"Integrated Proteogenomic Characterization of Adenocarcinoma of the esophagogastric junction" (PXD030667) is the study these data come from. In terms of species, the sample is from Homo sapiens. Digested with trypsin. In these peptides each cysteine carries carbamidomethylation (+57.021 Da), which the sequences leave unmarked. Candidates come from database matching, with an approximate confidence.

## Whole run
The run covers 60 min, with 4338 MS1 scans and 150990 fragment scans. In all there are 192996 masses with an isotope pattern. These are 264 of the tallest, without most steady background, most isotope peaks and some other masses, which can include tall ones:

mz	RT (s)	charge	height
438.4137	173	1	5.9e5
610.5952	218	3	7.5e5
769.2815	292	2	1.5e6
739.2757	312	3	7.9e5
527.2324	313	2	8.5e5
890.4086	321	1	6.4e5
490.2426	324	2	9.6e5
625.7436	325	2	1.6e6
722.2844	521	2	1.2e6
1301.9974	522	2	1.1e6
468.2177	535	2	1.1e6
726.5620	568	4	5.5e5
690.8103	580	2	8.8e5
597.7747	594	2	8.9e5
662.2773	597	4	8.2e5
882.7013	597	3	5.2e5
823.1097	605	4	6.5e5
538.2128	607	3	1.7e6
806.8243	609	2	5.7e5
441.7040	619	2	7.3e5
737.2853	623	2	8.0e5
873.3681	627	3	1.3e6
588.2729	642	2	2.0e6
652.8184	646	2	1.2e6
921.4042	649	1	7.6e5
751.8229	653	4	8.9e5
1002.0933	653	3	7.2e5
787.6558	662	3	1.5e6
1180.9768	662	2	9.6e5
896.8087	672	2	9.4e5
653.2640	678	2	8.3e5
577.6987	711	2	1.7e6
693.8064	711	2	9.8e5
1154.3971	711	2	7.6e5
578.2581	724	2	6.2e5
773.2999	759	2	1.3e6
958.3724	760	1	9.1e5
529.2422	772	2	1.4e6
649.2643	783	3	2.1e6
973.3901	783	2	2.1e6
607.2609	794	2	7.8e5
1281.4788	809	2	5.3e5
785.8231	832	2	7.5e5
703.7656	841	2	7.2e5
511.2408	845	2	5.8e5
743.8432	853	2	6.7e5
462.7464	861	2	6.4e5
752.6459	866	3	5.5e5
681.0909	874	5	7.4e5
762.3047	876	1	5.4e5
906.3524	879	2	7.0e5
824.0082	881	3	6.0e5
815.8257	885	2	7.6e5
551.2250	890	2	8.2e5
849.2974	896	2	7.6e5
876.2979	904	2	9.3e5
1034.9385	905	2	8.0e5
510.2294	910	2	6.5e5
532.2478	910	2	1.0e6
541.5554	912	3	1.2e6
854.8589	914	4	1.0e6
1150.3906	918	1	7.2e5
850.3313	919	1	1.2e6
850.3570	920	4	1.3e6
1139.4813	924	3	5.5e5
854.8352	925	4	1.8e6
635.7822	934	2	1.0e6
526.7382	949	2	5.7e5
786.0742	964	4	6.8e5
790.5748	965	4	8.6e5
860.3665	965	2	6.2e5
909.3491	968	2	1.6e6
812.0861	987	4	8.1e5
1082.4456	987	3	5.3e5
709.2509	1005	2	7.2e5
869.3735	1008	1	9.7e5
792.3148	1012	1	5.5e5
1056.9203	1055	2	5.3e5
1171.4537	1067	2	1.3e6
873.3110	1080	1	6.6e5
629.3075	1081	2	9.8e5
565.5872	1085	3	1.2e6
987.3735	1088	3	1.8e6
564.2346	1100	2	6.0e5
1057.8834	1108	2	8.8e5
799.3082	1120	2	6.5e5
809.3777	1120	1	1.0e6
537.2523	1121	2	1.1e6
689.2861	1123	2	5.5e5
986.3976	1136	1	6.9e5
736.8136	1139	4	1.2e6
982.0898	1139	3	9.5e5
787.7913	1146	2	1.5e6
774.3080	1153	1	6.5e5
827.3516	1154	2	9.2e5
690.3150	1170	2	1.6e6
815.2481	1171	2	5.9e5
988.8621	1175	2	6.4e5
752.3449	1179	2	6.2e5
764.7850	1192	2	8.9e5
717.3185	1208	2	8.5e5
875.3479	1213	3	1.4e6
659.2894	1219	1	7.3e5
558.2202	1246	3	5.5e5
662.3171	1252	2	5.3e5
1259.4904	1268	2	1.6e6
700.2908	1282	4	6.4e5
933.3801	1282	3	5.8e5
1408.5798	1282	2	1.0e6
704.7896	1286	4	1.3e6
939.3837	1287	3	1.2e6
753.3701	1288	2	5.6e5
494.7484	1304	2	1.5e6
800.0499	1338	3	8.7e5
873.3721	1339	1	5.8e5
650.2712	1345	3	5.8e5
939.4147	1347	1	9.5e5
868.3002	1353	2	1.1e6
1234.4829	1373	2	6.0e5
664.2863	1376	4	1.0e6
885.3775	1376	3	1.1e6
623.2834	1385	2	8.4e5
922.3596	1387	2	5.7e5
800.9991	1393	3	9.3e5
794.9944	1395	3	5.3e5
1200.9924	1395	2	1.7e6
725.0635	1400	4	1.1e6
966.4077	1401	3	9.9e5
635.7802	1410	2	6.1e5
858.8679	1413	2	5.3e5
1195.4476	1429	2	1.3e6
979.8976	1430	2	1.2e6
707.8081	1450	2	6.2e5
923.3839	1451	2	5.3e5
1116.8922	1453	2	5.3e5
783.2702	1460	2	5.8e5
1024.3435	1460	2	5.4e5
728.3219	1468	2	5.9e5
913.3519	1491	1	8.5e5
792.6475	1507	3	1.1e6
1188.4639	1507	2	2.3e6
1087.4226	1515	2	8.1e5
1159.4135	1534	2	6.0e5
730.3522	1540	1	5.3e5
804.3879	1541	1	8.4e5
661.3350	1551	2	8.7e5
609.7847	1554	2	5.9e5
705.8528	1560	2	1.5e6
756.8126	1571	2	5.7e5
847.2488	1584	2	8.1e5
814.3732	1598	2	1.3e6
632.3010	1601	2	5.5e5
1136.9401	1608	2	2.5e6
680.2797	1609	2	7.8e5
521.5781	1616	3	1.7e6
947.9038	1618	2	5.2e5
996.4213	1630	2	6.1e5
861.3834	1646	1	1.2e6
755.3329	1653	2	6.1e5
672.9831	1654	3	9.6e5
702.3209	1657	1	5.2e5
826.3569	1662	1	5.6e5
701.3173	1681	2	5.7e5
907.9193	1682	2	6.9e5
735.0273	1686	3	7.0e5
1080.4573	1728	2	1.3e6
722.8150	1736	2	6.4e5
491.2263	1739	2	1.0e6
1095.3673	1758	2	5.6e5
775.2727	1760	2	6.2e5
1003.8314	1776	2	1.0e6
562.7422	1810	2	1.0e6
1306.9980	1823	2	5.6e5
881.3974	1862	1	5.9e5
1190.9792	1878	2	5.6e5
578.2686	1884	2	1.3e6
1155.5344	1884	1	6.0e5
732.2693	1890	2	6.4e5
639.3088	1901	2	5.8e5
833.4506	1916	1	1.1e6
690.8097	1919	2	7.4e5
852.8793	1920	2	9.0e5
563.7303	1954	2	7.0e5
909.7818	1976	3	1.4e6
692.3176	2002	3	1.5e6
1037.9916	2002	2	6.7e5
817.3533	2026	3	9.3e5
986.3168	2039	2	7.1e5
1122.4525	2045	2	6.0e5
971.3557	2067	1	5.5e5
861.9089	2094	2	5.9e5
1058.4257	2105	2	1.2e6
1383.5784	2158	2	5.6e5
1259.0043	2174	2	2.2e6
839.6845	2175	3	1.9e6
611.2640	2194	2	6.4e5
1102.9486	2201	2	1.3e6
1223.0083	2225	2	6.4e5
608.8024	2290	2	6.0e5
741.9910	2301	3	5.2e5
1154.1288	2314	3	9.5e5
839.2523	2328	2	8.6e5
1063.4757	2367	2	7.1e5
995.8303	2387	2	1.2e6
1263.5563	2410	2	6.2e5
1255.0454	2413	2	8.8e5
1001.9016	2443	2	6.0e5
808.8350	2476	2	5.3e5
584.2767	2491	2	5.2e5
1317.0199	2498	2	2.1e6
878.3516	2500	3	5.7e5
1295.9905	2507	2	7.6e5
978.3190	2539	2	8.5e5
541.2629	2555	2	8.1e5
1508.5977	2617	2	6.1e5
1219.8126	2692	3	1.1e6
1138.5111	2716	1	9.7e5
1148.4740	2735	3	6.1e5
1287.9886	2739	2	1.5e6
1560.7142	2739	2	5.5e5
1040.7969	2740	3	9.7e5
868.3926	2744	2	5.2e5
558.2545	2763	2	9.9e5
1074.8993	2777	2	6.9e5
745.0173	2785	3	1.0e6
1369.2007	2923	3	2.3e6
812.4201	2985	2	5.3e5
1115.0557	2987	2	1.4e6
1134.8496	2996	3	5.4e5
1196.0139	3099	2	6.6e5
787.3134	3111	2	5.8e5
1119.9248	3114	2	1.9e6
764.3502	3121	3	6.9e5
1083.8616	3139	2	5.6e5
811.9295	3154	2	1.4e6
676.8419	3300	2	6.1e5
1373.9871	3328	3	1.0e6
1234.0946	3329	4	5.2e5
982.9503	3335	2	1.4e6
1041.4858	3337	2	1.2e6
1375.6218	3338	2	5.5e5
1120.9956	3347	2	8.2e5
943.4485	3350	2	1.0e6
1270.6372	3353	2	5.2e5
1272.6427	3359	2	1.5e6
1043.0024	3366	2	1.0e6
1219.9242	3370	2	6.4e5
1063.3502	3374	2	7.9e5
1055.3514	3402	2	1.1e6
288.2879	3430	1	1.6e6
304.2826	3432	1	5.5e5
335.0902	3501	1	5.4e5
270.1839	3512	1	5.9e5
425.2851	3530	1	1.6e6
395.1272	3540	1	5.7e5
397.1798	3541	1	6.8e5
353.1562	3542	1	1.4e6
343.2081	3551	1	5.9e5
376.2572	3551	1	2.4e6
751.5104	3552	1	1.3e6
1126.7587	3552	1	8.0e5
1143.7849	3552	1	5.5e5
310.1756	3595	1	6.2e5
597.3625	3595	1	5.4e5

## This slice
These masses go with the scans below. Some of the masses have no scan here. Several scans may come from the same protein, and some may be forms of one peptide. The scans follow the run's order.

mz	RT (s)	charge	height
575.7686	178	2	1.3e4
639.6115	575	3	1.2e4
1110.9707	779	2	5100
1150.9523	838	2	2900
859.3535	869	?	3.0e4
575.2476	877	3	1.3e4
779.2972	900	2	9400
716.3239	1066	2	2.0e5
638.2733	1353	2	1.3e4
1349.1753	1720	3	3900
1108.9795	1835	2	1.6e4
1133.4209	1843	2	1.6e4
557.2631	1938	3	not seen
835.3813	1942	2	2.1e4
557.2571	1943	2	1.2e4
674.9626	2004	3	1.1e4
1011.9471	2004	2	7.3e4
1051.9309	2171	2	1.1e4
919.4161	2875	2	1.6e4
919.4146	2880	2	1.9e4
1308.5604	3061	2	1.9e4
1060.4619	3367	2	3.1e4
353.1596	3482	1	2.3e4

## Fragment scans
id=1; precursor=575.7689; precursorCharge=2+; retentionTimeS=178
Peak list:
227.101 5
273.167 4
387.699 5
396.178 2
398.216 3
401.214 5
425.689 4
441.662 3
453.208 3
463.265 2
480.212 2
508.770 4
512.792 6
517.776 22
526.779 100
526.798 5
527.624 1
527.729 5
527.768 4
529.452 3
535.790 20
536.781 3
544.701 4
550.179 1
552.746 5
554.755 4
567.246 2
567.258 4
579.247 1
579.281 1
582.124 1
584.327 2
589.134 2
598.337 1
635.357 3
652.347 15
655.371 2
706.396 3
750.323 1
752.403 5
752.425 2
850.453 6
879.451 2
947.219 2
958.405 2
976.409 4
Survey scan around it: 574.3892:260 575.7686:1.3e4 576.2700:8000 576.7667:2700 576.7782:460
Marked peaks: 227.101 = internal PE; 273.167 = a3; 398.216 = b4; 401.214 = y3; 425.689 = y7++; 526.779 = precursor-H3PO4++; 567.258 = precursor-NH3++; 598.337 = y5-H3PO4; 652.347 = b7-H3PO4; 750.323 = b7; 752.403 = y7-H3PO4; 958.405 = b9-H2O; 976.409 = b9
Potential peptides:
1. GSRPGKS[Phospho]PER - secure
Source protein: Nuclear receptor corepressor 1 (NCOR1, O75376)

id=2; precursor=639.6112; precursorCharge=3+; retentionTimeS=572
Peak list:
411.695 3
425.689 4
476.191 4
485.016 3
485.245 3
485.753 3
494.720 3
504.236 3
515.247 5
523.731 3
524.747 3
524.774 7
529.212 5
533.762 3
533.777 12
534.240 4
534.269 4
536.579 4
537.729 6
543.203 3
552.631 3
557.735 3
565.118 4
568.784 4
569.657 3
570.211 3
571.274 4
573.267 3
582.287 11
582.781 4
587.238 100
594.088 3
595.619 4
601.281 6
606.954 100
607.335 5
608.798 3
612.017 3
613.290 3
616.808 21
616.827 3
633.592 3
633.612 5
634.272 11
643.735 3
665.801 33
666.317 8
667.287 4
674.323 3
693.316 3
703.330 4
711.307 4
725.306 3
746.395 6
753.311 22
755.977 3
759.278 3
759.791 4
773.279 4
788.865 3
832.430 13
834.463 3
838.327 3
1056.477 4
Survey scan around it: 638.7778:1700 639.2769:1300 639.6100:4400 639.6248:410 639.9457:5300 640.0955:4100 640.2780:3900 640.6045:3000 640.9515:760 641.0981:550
Marked peaks: 425.689 = b8-H3PO4++; 485.245 = y9++; 524.774 = y10-H2O++; 533.777 = y10++; 537.729 = b10-H3PO4++; 543.203 = b9++; 570.211 = b5-NH3; 587.238 = b5; 606.954 = precursor-H3PO4+++; 616.808 = y12-H3PO4++; 633.612 = precursor-H2O+++; 643.735 = b12++; 665.801 = y12++; 674.323 = y13-H3PO4++; 753.311 = b7-H3PO4; 773.279 = b14++; 832.430 = y8
Potential peptides:
1. REEGDPS[Phospho]PHSGGVCKPK - secure
Source protein: Nuclear receptor corepressor 1 (NCOR1, O75376)

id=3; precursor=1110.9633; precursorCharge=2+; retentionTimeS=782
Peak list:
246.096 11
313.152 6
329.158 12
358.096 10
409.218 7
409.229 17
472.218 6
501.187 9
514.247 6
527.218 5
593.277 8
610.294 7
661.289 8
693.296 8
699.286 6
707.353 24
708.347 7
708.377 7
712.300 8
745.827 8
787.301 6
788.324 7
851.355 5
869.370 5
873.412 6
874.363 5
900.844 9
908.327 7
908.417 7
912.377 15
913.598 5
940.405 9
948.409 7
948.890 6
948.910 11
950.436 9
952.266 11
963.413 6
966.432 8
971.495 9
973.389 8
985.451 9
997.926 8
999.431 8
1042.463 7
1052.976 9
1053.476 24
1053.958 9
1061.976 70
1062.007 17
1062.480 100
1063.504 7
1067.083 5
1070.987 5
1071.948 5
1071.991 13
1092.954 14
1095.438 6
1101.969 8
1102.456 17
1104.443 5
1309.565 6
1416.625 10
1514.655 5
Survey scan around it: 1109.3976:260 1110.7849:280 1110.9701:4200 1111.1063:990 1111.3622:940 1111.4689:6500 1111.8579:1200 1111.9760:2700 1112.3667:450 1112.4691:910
Marked peaks: 409.229 = y3; 514.247 = y10-H3PO4++; 593.277 = y5-NH3; 610.294 = y5; 693.296 = b7-H2O; 707.353 = y6; 712.300 = y13++; 874.363 = y7; 912.377 = b9; 948.409 = y18++; 948.910 = y18++ isotope; 1042.463 = y20++; 1061.976 = precursor-H3PO4++; 1062.480 = precursor-H3PO4++ isotope; 1101.969 = precursor-H2O++; 1102.456 = precursor-NH3++; 1309.565 = y12; 1416.625 = b15-H3PO4
Potential peptides:
1. HSTPSNSSNPSGPPS[Phospho]PNSPHR - favoured
2. HSTPSNSSNPS[Phospho]GPPSPNSPHR - outside chance
Localization is not certain.
Source protein: Serine/threonine-protein kinase MRCK beta (CDC42BPB, Q9Y5S2)

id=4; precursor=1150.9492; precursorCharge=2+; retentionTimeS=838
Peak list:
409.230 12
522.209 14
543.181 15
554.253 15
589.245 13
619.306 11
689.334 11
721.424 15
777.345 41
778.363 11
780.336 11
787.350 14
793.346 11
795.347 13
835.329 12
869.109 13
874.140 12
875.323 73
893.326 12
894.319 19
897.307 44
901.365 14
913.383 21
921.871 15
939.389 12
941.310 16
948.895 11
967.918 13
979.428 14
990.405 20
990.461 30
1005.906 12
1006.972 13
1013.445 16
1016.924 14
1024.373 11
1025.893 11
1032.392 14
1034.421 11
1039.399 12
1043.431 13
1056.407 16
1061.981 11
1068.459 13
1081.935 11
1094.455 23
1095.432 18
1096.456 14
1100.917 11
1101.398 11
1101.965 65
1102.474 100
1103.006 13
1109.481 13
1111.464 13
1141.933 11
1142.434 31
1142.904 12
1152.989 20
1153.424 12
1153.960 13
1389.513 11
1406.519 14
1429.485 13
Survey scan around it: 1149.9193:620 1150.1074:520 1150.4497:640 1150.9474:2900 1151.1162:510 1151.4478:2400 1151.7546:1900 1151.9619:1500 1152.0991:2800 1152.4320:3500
Marked peaks: 409.230 = y3; 689.334 = y6-H3PO4; 780.336 = b8-H2O; 939.389 = y18-H3PO4++; 1096.456 = b11; 1101.965 = precursor-H3PO4++; 1102.474 = precursor-H3PO4++ isotope; 1141.933 = precursor-H2O++; 1142.434 = precursor-NH3++; 1389.513 = y12
Potential peptides:
1. HSTPSNSSNPSGPPS[Phospho]PNS[Phospho]PHR - outside chance
2. HSTPSNSSNPS[Phospho]GPPSPNS[Phospho]PHR - outside chance
3. HSTPSNSS[Phospho]NPSGPPSPNS[Phospho]PHR - outside chance
4. HSTPSNSSNPS[Phospho]GPPS[Phospho]PNSPHR - outside chance
Localization is not certain.
Source protein: Serine/threonine-protein kinase MRCK beta (CDC42BPB, Q9Y5S2), if the peptide is right

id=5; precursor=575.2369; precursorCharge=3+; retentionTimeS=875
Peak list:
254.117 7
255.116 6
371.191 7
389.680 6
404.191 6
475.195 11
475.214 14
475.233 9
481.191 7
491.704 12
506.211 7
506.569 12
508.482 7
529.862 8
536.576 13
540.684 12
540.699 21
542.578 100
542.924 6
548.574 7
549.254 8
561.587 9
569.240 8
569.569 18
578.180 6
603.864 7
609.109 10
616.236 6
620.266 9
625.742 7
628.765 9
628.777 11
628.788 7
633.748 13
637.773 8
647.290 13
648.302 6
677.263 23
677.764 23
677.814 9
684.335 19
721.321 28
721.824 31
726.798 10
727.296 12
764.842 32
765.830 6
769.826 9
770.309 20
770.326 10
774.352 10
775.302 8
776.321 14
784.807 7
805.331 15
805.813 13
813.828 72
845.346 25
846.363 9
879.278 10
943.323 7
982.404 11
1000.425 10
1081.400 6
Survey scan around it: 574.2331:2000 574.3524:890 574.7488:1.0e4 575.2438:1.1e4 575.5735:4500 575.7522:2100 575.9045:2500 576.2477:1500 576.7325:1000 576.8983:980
Marked peaks: 254.117 = b3-H2O; 371.191 = b4; 475.233 = y3; 491.704 = y8-H3PO4++; 540.699 = y8++; 542.578 = precursor-H3PO4+++; 569.240 = precursor-H2O+++; 569.569 = precursor-NH3+++; 616.236 = b12-H2O++; 633.748 = y10++; 647.290 = y5; 677.263 = y11++; 677.764 = y11++ isotope; 677.814 = y12-H3PO4++; 721.321 = y13-H3PO4++; 721.824 = y13-H3PO4++ isotope; 726.798 = y12++; 727.296 = y12++ isotope; 764.842 = y14-H3PO4++; 770.309 = y13++; 775.302 = b14++; 776.321 = y6; 805.331 = y14-NH3++; 813.828 = y14++; 845.346 = y7-H3PO4; 943.323 = y7; 982.404 = y8-H3PO4
Potential peptides:
1. PSSVSSVHS[Phospho]EGDYHR - secure
Source protein: Nuclear receptor corepressor 1 (NCOR1, O75376)

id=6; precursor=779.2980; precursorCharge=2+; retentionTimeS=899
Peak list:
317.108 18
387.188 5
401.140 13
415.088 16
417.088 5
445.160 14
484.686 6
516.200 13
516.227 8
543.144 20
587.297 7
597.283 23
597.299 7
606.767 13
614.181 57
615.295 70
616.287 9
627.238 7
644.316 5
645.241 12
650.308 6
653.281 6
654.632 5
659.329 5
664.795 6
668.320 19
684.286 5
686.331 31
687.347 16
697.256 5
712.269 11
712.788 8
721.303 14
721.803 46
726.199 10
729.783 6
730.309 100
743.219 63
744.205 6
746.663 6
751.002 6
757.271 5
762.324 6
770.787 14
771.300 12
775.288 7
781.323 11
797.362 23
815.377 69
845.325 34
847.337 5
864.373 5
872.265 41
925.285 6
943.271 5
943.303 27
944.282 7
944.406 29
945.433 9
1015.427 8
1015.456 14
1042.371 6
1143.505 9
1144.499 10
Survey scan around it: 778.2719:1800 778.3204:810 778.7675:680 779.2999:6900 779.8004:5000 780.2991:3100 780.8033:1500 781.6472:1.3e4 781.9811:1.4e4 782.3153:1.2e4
Marked peaks: 317.108 = y4-H3PO4; 387.188 = b3; 415.088 = y4; 445.160 = y5-H3PO4; 516.200 = y6-H3PO4; 516.227 = b4; 543.144 = y5; 597.283 = b5-H2O; 606.767 = b11-H3PO4++; 614.181 = y6; 615.295 = b5; 645.241 = y7-H3PO4; 668.320 = b6-H2O; 686.331 = b6; 712.788 = b13++; 726.199 = y7-NH3; 730.309 = precursor-H3PO4++; 743.219 = y7; 770.787 = precursor-NH3++; 797.362 = b7-H2O; 815.377 = b7; 845.325 = y9-H3PO4; 872.265 = y8; 925.285 = y9-H2O; 943.303 = y9; 944.406 = b8; 1015.456 = b9; 1042.371 = y10; 1143.505 = b10; 1144.499 = b10 isotope
Potential peptides:
1. EKEEVAEEAQS[Phospho]GGD - secure
Source protein: Gamma-synuclein (SNCG, O76070)

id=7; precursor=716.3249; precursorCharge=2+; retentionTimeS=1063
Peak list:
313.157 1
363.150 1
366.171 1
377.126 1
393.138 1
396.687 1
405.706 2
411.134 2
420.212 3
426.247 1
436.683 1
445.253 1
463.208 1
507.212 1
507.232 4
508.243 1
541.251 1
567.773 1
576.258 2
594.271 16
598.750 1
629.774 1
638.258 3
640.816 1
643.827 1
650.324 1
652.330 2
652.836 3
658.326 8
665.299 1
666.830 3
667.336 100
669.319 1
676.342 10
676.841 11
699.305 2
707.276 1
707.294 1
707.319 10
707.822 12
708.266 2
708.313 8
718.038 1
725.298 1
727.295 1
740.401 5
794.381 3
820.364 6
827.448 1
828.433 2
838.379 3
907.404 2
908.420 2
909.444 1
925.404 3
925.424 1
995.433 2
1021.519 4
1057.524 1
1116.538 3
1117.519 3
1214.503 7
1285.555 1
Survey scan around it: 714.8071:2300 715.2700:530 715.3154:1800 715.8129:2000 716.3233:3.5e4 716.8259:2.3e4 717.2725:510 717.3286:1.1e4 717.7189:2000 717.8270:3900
Marked peaks: 313.157 = b3-H3PO4; 363.150 = b6++; 377.126 = internal SSSD; 411.134 = b3; 420.212 = y4; 426.247 = b4-H3PO4; 463.208 = b8++; 507.232 = y5; 576.258 = y6-H2O; 594.271 = y6; 598.750 = b11-H2O++; 629.774 = y12-NH3++; 638.258 = b5; 667.336 = precursor-H3PO4++; 707.294 = b6-H2O; 707.319 = precursor-H2O++; 707.822 = precursor-NH3++; 708.266 = b6-NH3; 725.298 = b6; 740.401 = b7-H3PO4; 794.381 = y8; 820.364 = b7-H2O; 827.448 = b8-H3PO4; 838.379 = b7; 907.404 = b8-H2O; 908.420 = y9; 925.424 = b8; 995.433 = b9-NH3; 1021.519 = y10; 1116.538 = b11-H3PO4; 1214.503 = b11; 1285.555 = b12
Potential peptides:
1. RSS[Phospho]LNSISSSDAK - uncertain
2. RS[Phospho]SLNSISSSDAK - uncertain
Localization is not certain.
Source protein: Dual specificity calcium/calmodulin-dependent 3',5'-cyclic nucleotide phosphodiesterase 1C (PDE1C, Q14123)

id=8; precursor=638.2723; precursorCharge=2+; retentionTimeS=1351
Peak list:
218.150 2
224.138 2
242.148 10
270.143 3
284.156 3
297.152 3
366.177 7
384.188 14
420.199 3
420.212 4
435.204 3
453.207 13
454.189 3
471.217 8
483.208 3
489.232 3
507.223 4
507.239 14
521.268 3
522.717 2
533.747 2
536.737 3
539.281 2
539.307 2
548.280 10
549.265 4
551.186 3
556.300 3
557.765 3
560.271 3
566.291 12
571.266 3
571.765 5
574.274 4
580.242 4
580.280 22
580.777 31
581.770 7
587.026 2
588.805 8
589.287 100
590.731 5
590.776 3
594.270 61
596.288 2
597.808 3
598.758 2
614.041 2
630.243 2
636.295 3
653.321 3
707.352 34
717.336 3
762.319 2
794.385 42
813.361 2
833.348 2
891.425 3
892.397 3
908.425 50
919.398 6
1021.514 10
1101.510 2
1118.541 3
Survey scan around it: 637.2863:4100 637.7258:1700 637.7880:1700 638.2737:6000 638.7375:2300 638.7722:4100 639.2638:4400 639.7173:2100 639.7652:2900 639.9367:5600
Marked peaks: 218.150 = y2; 270.143 = b3-H3PO4; 384.188 = b4-H3PO4; 420.212 = y4; 471.217 = b5-H3PO4; 489.232 = y5-H2O; 507.239 = y5; 551.186 = b5-H2O; 589.287 = precursor-H3PO4++; 594.270 = y6; 707.352 = y7; 794.385 = y8; 908.425 = y9; 1021.514 = y10
Potential peptides:
1. S[Phospho]SLNSISSSDAK - uncertain
2. SS[Phospho]LNSISSSDAK - uncertain
Localization is not certain.
Source protein: Dual specificity calcium/calmodulin-dependent 3',5'-cyclic nucleotide phosphodiesterase 1C (PDE1C, Q14123)

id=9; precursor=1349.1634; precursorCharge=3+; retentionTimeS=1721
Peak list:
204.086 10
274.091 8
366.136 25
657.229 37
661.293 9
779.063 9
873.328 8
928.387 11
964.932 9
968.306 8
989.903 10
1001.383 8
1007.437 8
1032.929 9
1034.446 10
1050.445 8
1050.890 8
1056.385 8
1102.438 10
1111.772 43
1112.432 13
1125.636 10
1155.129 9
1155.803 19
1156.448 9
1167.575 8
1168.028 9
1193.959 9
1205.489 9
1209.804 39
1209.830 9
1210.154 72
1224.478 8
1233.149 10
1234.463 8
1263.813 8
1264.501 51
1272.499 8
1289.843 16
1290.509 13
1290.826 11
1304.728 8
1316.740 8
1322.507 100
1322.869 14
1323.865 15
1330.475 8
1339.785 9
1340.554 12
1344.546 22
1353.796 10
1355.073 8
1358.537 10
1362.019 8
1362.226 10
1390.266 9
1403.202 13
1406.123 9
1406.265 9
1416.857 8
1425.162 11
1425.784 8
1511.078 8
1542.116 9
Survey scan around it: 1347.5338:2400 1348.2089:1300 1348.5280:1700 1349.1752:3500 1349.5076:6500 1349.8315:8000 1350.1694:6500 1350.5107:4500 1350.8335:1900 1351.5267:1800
Marked peaks: none made
Potential peptides: no peptide assigned

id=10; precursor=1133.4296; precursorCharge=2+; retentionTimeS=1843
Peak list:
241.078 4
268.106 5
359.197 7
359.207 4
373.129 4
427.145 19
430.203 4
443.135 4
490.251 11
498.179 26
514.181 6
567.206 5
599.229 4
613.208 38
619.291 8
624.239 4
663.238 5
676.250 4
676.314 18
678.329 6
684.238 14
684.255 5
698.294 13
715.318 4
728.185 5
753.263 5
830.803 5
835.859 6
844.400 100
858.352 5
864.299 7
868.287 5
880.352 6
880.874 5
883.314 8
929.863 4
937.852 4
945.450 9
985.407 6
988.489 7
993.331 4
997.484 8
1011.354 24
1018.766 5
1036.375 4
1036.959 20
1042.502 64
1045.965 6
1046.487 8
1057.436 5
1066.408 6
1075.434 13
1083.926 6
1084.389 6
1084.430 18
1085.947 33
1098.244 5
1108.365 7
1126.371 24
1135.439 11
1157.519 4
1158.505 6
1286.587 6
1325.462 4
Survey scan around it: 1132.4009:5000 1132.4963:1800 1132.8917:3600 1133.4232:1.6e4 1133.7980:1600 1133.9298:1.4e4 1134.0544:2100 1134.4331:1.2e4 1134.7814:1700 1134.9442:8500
Marked peaks: 241.078 = b2; 427.145 = b4; 490.251 = y4; 498.179 = b5; 599.229 = internal PAGEED; 613.208 = b6; 619.291 = y5; 676.314 = y6; 684.255 = b7; 753.263 = b8-H3PO4; 835.859 = y16-H3PO4++; 844.400 = y8; 945.450 = y9; 1011.354 = b10-H3PO4; 1042.502 = y10; 1084.430 = precursor-H3PO4++; 1126.371 = b11-H3PO4; 1157.519 = y11; 1286.587 = y12
Potential peptides:
1. [Gln->pyro-Glu]-QEEGADAS[Phospho]EEDPTPAGEEDVK - secure
Source protein: Glutamate-rich protein 1 (ERICH1, Q86X53)

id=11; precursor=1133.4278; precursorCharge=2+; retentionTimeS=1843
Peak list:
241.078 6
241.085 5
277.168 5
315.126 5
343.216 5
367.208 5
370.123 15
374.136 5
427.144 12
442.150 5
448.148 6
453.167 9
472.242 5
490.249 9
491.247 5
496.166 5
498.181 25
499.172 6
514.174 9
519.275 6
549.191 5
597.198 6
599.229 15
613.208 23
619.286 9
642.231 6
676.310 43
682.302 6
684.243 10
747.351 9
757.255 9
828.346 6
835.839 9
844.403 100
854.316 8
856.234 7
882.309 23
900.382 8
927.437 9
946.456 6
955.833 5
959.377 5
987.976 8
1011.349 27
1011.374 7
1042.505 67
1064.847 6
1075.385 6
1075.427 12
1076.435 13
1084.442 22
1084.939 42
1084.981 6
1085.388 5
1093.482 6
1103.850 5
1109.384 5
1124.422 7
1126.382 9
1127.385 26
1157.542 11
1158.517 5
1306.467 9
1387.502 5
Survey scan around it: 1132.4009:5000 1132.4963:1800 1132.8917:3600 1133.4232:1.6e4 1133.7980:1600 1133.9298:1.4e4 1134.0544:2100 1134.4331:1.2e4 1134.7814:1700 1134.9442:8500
Same precursor as scan 10 and at about the same time. Recurring here: scan 10's b6, b7, y4, y5, y6, y8, y10 and y11.
Marked peaks: 241.085 = b2; 370.123 = b3; 427.144 = b4; 472.242 = y4-H2O; 490.249 = y4; 498.181 = b5; 599.229 = internal PAGEED; 613.208 = b6; 619.286 = y5; 676.310 = y6; 684.243 = b7; 747.351 = y7; 844.403 = y8; 882.309 = b9-H3PO4; 927.437 = y9-H2O; 1011.349 = b10-H3PO4; 1042.505 = y10; 1084.442 = precursor-H3PO4++; 1084.939 = precursor-H3PO4++ isotope; 1124.422 = precursor-H2O++; 1126.382 = b11-H3PO4; 1157.542 = y11
Potential peptides:
1. [Gln->pyro-Glu]-QEEGADAS[Phospho]EEDPTPAGEEDVK - secure
Source protein: Glutamate-rich protein 1 (ERICH1, Q86X53)

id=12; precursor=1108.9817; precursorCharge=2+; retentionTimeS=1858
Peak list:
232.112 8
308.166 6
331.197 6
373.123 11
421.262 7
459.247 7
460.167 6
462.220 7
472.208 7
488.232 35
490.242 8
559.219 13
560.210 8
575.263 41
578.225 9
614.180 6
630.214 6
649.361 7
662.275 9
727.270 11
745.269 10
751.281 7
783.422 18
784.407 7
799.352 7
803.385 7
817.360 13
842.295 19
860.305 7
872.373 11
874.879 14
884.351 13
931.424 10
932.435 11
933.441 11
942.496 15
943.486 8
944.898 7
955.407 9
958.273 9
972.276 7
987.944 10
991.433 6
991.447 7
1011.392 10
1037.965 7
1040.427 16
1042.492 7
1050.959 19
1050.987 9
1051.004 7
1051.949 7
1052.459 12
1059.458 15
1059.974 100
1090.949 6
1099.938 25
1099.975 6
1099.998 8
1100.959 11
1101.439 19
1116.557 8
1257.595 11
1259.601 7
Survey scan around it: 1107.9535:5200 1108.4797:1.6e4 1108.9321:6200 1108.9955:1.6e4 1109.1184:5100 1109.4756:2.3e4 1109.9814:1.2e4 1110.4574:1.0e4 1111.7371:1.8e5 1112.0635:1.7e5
Marked peaks: 308.166 = b3; 421.262 = b4; 462.220 = y4; 649.361 = b6; 799.352 = y7-H2O; 817.360 = y7; 955.407 = y16++; 1099.975 = precursor-H2O++
Potential peptides:
1. GHLLLDSDERPS[Phospho]PEEEEGK - uncertain
2. GHLLLDS[Phospho]DERPSPEEEEGK - outside chance
Localization is not certain.
Source protein: ATP-binding cassette sub-family C member 5 (ABCC5, O15440)

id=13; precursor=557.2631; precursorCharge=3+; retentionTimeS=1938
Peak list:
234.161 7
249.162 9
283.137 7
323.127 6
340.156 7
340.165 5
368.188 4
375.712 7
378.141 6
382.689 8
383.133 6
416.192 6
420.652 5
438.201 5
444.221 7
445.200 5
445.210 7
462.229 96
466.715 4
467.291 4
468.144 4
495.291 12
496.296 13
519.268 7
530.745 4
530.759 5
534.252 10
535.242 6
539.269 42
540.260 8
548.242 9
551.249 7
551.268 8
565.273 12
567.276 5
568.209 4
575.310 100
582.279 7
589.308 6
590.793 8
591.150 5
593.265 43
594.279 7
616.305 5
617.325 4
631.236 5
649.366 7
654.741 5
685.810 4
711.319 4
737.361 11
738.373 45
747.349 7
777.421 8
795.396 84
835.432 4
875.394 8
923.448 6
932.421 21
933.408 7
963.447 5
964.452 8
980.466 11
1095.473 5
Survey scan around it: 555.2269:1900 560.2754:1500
Marked peaks: 283.137 = internal PGQ; 378.141 = internal S[Phospho]PI; 383.133 = b3; 438.201 = b8++; 444.221 = y4-H2O; 445.200 = y4-NH3; 462.229 = y4; 466.715 = b9++; 495.291 = b5-H3PO4; 530.759 = y10-NH3++; 539.269 = y10++; 548.242 = b10++; 551.268 = precursor-H2O+++; 565.273 = a5; 575.310 = y5; 593.265 = b5; 616.305 = internal PGQGYL; 649.366 = b7-H3PO4; 738.373 = y6; 747.349 = b7; 777.421 = b8-H3PO4; 795.396 = y7; 875.394 = b8; 923.448 = y8; 932.421 = b9; 963.447 = y9-NH3; 980.466 = y9; 1095.473 = b10
Potential peptides:
1. SKS[Phospho]PIPGQGYLGTER - probable
2. S[Phospho]KSPIPGQGYLGTER - outside chance
Localization is not certain.
Source protein: Nuclear receptor corepressor 1 (NCOR1, O75376)

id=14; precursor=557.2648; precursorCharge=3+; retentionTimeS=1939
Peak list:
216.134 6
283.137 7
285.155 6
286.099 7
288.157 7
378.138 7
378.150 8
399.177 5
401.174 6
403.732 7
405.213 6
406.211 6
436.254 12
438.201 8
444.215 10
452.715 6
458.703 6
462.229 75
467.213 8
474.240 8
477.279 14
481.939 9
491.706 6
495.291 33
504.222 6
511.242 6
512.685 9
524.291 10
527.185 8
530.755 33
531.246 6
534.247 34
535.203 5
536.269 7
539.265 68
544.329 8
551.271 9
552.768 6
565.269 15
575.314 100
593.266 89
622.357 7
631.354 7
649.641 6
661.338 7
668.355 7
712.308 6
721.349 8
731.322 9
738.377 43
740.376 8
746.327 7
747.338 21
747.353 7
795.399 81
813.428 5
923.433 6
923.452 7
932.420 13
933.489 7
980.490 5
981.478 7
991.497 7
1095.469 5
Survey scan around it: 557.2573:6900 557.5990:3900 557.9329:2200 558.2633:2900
Same precursor as scan 13 and at about the same time. Recurring here: scan 13's b9, b10, y4, y5, y6, y7, y8 and y10++.
Marked peaks: 216.134 = b2; 283.137 = internal PGQ; 285.155 = b3-H3PO4; 288.157 = y5++; 378.138 = internal S[Phospho]PI; 405.213 = y3; 438.201 = b8++; 444.215 = y4-H2O; 462.229 = y4; 495.291 = b5-H3PO4; 530.755 = y10-NH3++; 539.265 = y10++; 551.271 = precursor-H2O+++; 565.269 = a5; 575.314 = y5; 593.266 = b5; 721.349 = y6-NH3; 738.377 = y6; 747.338 = b7; 795.399 = y7; 923.452 = y8; 932.420 = b9; 980.490 = y9; 1095.469 = b10
Potential peptides:
1. SKS[Phospho]PIPGQGYLGTER - probable
Source protein: Nuclear receptor corepressor 1 (NCOR1, O75376)

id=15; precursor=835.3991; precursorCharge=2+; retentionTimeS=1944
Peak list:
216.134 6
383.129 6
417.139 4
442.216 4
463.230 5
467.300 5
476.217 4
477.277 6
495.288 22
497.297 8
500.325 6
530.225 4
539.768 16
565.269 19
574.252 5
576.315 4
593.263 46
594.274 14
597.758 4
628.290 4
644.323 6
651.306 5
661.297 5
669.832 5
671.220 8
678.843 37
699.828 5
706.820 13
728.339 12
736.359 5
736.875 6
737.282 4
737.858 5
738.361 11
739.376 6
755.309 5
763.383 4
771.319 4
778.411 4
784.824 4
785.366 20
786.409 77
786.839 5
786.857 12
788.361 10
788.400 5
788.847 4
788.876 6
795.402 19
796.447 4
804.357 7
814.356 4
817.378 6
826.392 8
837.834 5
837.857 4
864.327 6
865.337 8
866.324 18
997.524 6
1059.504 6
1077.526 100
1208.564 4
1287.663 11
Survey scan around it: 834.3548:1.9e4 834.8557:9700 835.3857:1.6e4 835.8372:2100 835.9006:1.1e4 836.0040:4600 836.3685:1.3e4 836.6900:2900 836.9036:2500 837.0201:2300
The same neutral mass as scan 14, at another charge and at about the same time. The peaks in common include scan 14's b2, b5, y6 and y7.
Marked peaks: 216.134 = b2; 383.129 = b3; 495.288 = b5-H3PO4; 565.269 = a5; 593.263 = b5; 644.323 = y12++; 678.843 = y13-H3PO4++; 738.361 = y6; 786.409 = precursor-H3PO4++; 795.402 = y7; 826.392 = precursor-H2O++; 997.524 = b10-H3PO4; 1059.504 = y10-H2O; 1077.526 = y10; 1208.564 = b11; 1287.663 = y12
Potential peptides:
1. SKS[Phospho]PIPGQGYLGTER - favoured
Source protein: Nuclear receptor corepressor 1 (NCOR1, O75376), if the peptide is right

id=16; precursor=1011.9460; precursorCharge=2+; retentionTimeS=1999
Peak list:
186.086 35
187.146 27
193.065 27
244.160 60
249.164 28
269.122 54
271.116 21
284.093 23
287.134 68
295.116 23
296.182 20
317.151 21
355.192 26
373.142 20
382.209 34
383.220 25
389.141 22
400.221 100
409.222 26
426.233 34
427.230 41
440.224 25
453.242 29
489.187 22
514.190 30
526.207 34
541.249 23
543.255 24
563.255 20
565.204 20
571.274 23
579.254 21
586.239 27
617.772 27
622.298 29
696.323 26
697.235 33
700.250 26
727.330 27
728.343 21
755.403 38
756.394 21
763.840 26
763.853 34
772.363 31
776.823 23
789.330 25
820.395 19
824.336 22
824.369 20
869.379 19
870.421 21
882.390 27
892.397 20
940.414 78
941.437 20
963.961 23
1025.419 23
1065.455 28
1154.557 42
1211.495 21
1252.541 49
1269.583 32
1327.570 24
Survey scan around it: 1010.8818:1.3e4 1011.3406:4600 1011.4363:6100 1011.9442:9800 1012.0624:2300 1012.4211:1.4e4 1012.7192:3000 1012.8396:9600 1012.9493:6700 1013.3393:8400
Marked peaks: 186.086 = b2; 269.122 = b3-H2O; 287.134 = b3; 382.209 = b4-H2O; 400.221 = b4; 427.230 = y4-H3PO4; 453.242 = b5-H2O; 755.403 = y7-H3PO4; 772.363 = b7; 776.823 = y13++; 870.421 = y16-H3PO4++; 940.414 = y8; 1065.455 = b10-H2O
Potential peptides:
1. NATLAWDSSHSSIQNS[Phospho]PK - probable
Source protein: ATP-binding cassette sub-family C member 5 (ABCC5, O15440)

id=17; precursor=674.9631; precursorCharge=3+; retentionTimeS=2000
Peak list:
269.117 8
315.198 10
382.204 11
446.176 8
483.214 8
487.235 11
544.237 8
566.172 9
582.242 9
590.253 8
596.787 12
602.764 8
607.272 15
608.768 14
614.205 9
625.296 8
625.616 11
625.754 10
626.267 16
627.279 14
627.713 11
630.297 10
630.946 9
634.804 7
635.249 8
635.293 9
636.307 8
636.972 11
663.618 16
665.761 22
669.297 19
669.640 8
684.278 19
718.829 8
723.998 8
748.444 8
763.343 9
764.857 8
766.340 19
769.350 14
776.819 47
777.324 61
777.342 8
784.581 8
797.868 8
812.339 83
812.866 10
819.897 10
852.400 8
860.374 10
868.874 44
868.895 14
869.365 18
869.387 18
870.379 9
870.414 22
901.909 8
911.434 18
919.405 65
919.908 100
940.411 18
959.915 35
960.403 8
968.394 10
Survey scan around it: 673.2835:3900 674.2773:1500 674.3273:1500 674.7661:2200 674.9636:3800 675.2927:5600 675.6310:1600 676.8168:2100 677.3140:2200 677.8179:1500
Marked peaks: 382.204 = b4-H2O; 626.267 = y11++; 634.804 = y12-H3PO4++; 635.249 = y5-H2O; 669.297 = precursor-NH3+++; 763.343 = y14-H3PO4++; 766.340 = y6; 776.819 = y13++; 777.324 = y13++ isotope; 797.868 = b15-H2O++; 812.339 = y14++; 819.897 = y15-H3PO4++; 860.374 = y15-NH3++; 868.895 = y15++; 870.414 = y16-H3PO4++; 919.405 = y16++; 919.908 = y16++ isotope; 940.411 = y8
Potential peptides:
1. NATLAWDSSHSSIQNS[Phospho]PK - probable
Source protein: ATP-binding cassette sub-family C member 5 (ABCC5, O15440)

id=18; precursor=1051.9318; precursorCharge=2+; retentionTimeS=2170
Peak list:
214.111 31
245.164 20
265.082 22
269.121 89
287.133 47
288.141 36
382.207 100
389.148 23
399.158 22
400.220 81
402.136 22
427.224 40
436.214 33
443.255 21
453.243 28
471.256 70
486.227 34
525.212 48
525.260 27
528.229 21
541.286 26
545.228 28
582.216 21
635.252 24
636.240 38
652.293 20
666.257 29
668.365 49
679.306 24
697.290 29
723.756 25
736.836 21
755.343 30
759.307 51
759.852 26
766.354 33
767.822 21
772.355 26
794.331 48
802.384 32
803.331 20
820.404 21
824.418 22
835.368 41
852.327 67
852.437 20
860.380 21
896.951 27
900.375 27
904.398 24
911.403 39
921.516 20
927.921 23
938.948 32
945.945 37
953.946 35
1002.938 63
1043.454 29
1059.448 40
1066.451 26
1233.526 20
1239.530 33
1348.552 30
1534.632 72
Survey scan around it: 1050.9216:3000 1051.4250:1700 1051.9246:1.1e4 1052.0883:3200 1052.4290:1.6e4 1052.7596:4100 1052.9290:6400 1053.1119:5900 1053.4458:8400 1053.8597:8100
Relative to scan 16, the neutral mass is about 79.97 Da heavier. The peaks in common include scan 16's b3, b4 and b7.
Marked peaks: 269.121 = b3-H2O; 287.133 = b3; 382.207 = b4-H2O; 389.148 = internal WDS; 400.220 = b4; 427.224 = y4-H3PO4; 453.243 = b5-H2O; 471.256 = b5; 525.212 = y4; 635.252 = y5-H2O; 636.240 = y5-NH3; 666.257 = y11++; 668.365 = y6-H3PO4; 723.756 = y12++; 755.343 = b7-NH3; 766.354 = y6; 767.822 = y13-H3PO4++; 772.355 = b7; 803.331 = y14-H3PO4++; 835.368 = y7-H3PO4; 852.327 = y14++; 1002.938 = precursor-H3PO4++; 1059.448 = y9-H3PO4; 1066.451 = b10-NH3; 1233.526 = y11-H3PO4; 1239.530 = b12-H3PO4; 1348.552 = y12-H3PO4; 1534.632 = y13-H3PO4
Potential peptides:
1. NATLAWDSSHSS[Phospho]IQNS[Phospho]PK - uncertain
2. NATLAWDSSHS[Phospho]SIQNS[Phospho]PK - outside chance
3. NATLAWDSS[Phospho]HSSIQNS[Phospho]PK - outside chance
Localization is not certain.
Source protein: ATP-binding cassette sub-family C member 5 (ABCC5, O15440)

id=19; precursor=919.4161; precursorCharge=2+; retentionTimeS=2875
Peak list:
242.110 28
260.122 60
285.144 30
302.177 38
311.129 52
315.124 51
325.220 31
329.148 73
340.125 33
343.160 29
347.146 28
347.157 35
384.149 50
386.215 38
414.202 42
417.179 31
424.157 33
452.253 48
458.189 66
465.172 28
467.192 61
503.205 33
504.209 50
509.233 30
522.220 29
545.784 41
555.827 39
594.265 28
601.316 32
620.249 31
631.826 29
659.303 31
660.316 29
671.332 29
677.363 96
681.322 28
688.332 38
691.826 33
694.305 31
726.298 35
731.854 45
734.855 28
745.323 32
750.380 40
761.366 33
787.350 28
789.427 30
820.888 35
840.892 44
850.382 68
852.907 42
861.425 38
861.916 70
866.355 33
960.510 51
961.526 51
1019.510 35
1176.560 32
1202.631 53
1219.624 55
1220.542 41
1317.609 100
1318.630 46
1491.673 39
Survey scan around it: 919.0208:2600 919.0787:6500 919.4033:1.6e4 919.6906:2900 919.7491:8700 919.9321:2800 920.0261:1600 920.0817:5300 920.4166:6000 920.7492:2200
Marked peaks: 242.110 = b3-H2O; 260.122 = b3; 329.148 = b4-H2O; 347.157 = b4; 503.205 = b6-H2O; 659.303 = y12++; 761.366 = b16-H3PO4++; 866.355 = y7; 1219.624 = y12-H3PO4; 1220.542 = y11; 1317.609 = y12; 1491.673 = y14
Potential peptides:
1. SATSSSPGSPLHS[Phospho]LETSL - outside chance
2. SATSSSPGS[Phospho]PLHSLETSL - outside chance
3. SATSSSPGSPLHSLET[Phospho]SL - outside chance
Localization is not certain.
Source protein: Plasma membrane calcium-transporting ATPase 1 (ATP2B1, P20020) (or a close relative), if the peptide is right

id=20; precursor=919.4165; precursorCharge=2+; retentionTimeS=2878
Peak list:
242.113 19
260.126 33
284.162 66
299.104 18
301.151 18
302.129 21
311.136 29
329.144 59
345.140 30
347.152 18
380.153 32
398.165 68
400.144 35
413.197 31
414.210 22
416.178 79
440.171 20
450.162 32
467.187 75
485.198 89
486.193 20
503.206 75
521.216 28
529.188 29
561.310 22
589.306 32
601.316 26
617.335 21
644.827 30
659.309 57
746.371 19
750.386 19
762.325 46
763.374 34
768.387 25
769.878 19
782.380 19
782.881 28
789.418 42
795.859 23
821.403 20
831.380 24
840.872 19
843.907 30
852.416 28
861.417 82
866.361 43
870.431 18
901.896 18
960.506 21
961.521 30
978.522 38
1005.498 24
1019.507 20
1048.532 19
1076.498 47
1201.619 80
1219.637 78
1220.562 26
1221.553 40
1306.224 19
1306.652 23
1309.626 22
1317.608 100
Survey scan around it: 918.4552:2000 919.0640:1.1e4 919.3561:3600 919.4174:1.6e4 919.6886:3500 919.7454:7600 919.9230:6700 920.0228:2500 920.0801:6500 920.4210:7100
Marked peaks: 242.113 = b3-H2O; 260.126 = b3; 329.144 = b4-H2O; 347.152 = b4; 400.144 = y3; 416.178 = b5-H2O; 503.206 = b6-H2O; 521.216 = b6; 529.188 = y4; 589.306 = internal PGSPLH; 659.309 = y12++; 762.325 = b9; 768.387 = y7-H3PO4; 831.380 = y16-H2O++; 866.361 = y7; 870.431 = precursor-H3PO4++; 978.522 = y9-H3PO4; 1076.498 = y9; 1219.637 = y12-H3PO4; 1220.562 = y11; 1306.652 = y13-H3PO4; 1309.626 = b14; 1317.608 = y12
Potential peptides:
1. SATSSSPGSPLHSLET[Phospho]SL - uncertain
2. SATSSSPGSPLHSLETS[Phospho]L - outside chance
Localization is not certain.
Source protein: Plasma membrane calcium-transporting ATPase 1 (ATP2B1, P20020) (or a close relative)

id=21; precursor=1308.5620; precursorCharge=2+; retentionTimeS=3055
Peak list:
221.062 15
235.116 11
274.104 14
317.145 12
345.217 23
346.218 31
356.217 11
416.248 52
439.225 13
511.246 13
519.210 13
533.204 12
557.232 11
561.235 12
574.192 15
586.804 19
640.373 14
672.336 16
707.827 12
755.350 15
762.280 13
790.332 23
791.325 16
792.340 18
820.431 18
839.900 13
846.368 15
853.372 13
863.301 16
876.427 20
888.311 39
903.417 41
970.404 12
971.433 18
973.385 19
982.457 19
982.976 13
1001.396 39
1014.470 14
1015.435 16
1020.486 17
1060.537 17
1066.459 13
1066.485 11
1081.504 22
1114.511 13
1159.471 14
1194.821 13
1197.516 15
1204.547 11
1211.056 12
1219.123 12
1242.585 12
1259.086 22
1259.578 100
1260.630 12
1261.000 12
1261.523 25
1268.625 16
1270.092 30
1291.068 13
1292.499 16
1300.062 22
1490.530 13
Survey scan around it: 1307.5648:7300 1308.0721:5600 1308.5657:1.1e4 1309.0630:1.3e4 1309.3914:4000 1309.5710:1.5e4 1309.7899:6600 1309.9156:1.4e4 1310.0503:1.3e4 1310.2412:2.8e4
Marked peaks: 345.217 = y3; 416.248 = y4; 790.332 = b7-H3PO4; 846.368 = y8; 888.311 = b7; 903.417 = b8-H3PO4; 1001.396 = b8; 1159.471 = y11-H2O; 1259.578 = precursor-H3PO4++; 1292.499 = y12; 1300.062 = precursor-NH3++
Potential peptides:
1. IEDS[Phospho]EPHIPLIDDTDAEDDAPTK - probable
Source protein: Plasma membrane calcium-transporting ATPase 1 (ATP2B1, P20020)

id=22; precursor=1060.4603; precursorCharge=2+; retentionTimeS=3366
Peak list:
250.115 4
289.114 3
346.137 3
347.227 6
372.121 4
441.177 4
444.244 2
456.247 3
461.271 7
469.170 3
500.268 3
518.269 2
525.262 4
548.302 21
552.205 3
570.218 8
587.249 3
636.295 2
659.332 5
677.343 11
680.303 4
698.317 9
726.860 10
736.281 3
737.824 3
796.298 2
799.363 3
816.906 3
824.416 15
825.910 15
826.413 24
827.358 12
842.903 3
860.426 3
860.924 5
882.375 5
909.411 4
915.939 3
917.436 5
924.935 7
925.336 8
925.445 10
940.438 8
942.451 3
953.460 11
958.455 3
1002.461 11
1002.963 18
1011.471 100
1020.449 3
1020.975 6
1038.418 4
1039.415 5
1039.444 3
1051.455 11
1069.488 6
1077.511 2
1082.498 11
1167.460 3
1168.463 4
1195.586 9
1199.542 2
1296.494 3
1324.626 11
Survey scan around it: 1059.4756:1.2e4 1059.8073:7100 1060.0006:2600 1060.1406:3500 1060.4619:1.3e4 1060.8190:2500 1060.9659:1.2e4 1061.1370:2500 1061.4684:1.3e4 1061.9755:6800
Marked peaks: 289.114 = internal SNS; 347.227 = y3; 372.121 = b3-H3PO4; 444.244 = y4-NH3; 456.247 = internal PTKE; 461.271 = y4; 469.170 = b4-H3PO4; 500.268 = internal KEIE; 548.302 = y5; 570.218 = b5-H3PO4; 659.332 = y6-H2O; 677.343 = y6; 698.317 = b6-H3PO4; 726.860 = y12++; 737.824 = b12-H3PO4++; 796.298 = b6; 816.906 = y14-H2O++; 824.416 = y7; 825.910 = y14++; 826.413 = y14++ isotope; 827.358 = b7-H3PO4; 860.426 = y15-H3PO4++; 860.924 = y15-H3PO4++ isotope; 909.411 = y15++; 924.935 = y16-H3PO4++; 925.336 = b7; 925.445 = y16-H3PO4++ isotope; 940.438 = b8-H3PO4; 953.460 = y8; 1011.471 = precursor-H3PO4++; 1038.418 = b8; 1039.415 = b8 isotope; 1051.455 = precursor-H2O++; 1069.488 = b9-H3PO4; 1082.498 = y9; 1167.460 = b9; 1168.463 = b9 isotope; 1195.586 = y10; 1296.494 = b10; 1324.626 = y11
Potential peptides:
1. [Acetyl]-MES[Phospho]PTKEIEEFESNSLK - probable
Source protein: Dual specificity calcium/calmodulin-dependent 3',5'-cyclic nucleotide phosphodiesterase 1C (PDE1C, Q14123)

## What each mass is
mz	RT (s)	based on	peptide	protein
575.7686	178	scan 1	GSRPGKS[Phospho]PER	NCOR1
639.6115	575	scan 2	REEGDPS[Phospho]PHSGGVCKPK	NCOR1
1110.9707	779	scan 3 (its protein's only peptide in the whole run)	HSTPSNSSNPSGPPS[Phospho]PNSPHR (site uncertain)	CDC42BPB (rests on one peptide)
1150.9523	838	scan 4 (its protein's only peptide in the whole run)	HSTPSNSSNPSGPPS[Phospho]PNS[Phospho]PHR (only a guess)	CDC42BPB, if the peptide is right (rests on one peptide)
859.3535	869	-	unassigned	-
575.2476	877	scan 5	PSSVSSVHS[Phospho]EGDYHR	NCOR1
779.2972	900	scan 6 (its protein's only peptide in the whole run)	EKEEVAEEAQS[Phospho]GGD	SNCG (rests on one peptide)
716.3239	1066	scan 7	RSS[Phospho]LNSISSSDAK (site uncertain)	PDE1C
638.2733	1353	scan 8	S[Phospho]SLNSISSSDAK (site uncertain)	PDE1C
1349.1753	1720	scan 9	unassigned	-
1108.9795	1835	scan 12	GHLLLDSDERPS[Phospho]PEEEEGK (site uncertain)	ABCC5
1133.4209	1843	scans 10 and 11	[Gln->pyro-Glu]-QEEGADAS[Phospho]EEDPTPAGEEDVK	ERICH1
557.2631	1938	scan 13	SKS[Phospho]PIPGQGYLGTER (site uncertain)	NCOR1
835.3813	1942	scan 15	SKS[Phospho]PIPGQGYLGTER (uncertain)	NCOR1, if the peptide is right
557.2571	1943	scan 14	SKS[Phospho]PIPGQGYLGTER	NCOR1
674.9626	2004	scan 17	NATLAWDSSHSSIQNS[Phospho]PK	ABCC5
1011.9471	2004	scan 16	NATLAWDSSHSSIQNS[Phospho]PK	ABCC5
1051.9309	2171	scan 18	NATLAWDSSHSS[Phospho]IQNS[Phospho]PK (site uncertain)	ABCC5
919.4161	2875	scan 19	SATSSSPGSPLHS[Phospho]LETSL (only a guess)	ATP2B1 (or a close relative), if the peptide is right
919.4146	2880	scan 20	SATSSSPGSPLHSLET[Phospho]SL (site uncertain)	ATP2B1 (or a close relative)
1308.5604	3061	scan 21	IEDS[Phospho]EPHIPLIDDTDAEDDAPTK	ATP2B1
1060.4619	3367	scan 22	[Acetyl]-MES[Phospho]PTKEIEEFESNSLK	PDE1C
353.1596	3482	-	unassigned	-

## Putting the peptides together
- Scans 1, 2, 5, 13 and 14: 4 peptides of Nuclear receptor corepressor 1 (NCOR1, O75376). These scans cover residues 2130-2139, 2309-2325 and 2335-2364 of its 2440 residues. Scan 15 may belong here too.
- Scans 7, 8 and 22: 3 peptides of Dual specificity calcium/calmodulin-dependent 3',5'-cyclic nucleotide phosphodiesterase 1C (PDE1C, Q14123). These scans cover residues 1-17 and 467-479 of its 709 residues.
- Scans 12, 16, 17 and 18: 2 peptides of ATP-binding cassette sub-family C member 5 (ABCC5, O15440). These scans cover residues 494-511 and 547-565 of its 1437 residues.
- Scans 20 and 21: 2 peptides of Plasma membrane calcium-transporting ATPase 1 (ATP2B1, P20020). These scans cover residues 1152-1174 and 1203-1220 of its 1220 residues. 1 of the peptides could also come from a close relative. Scan 19 may belong here too.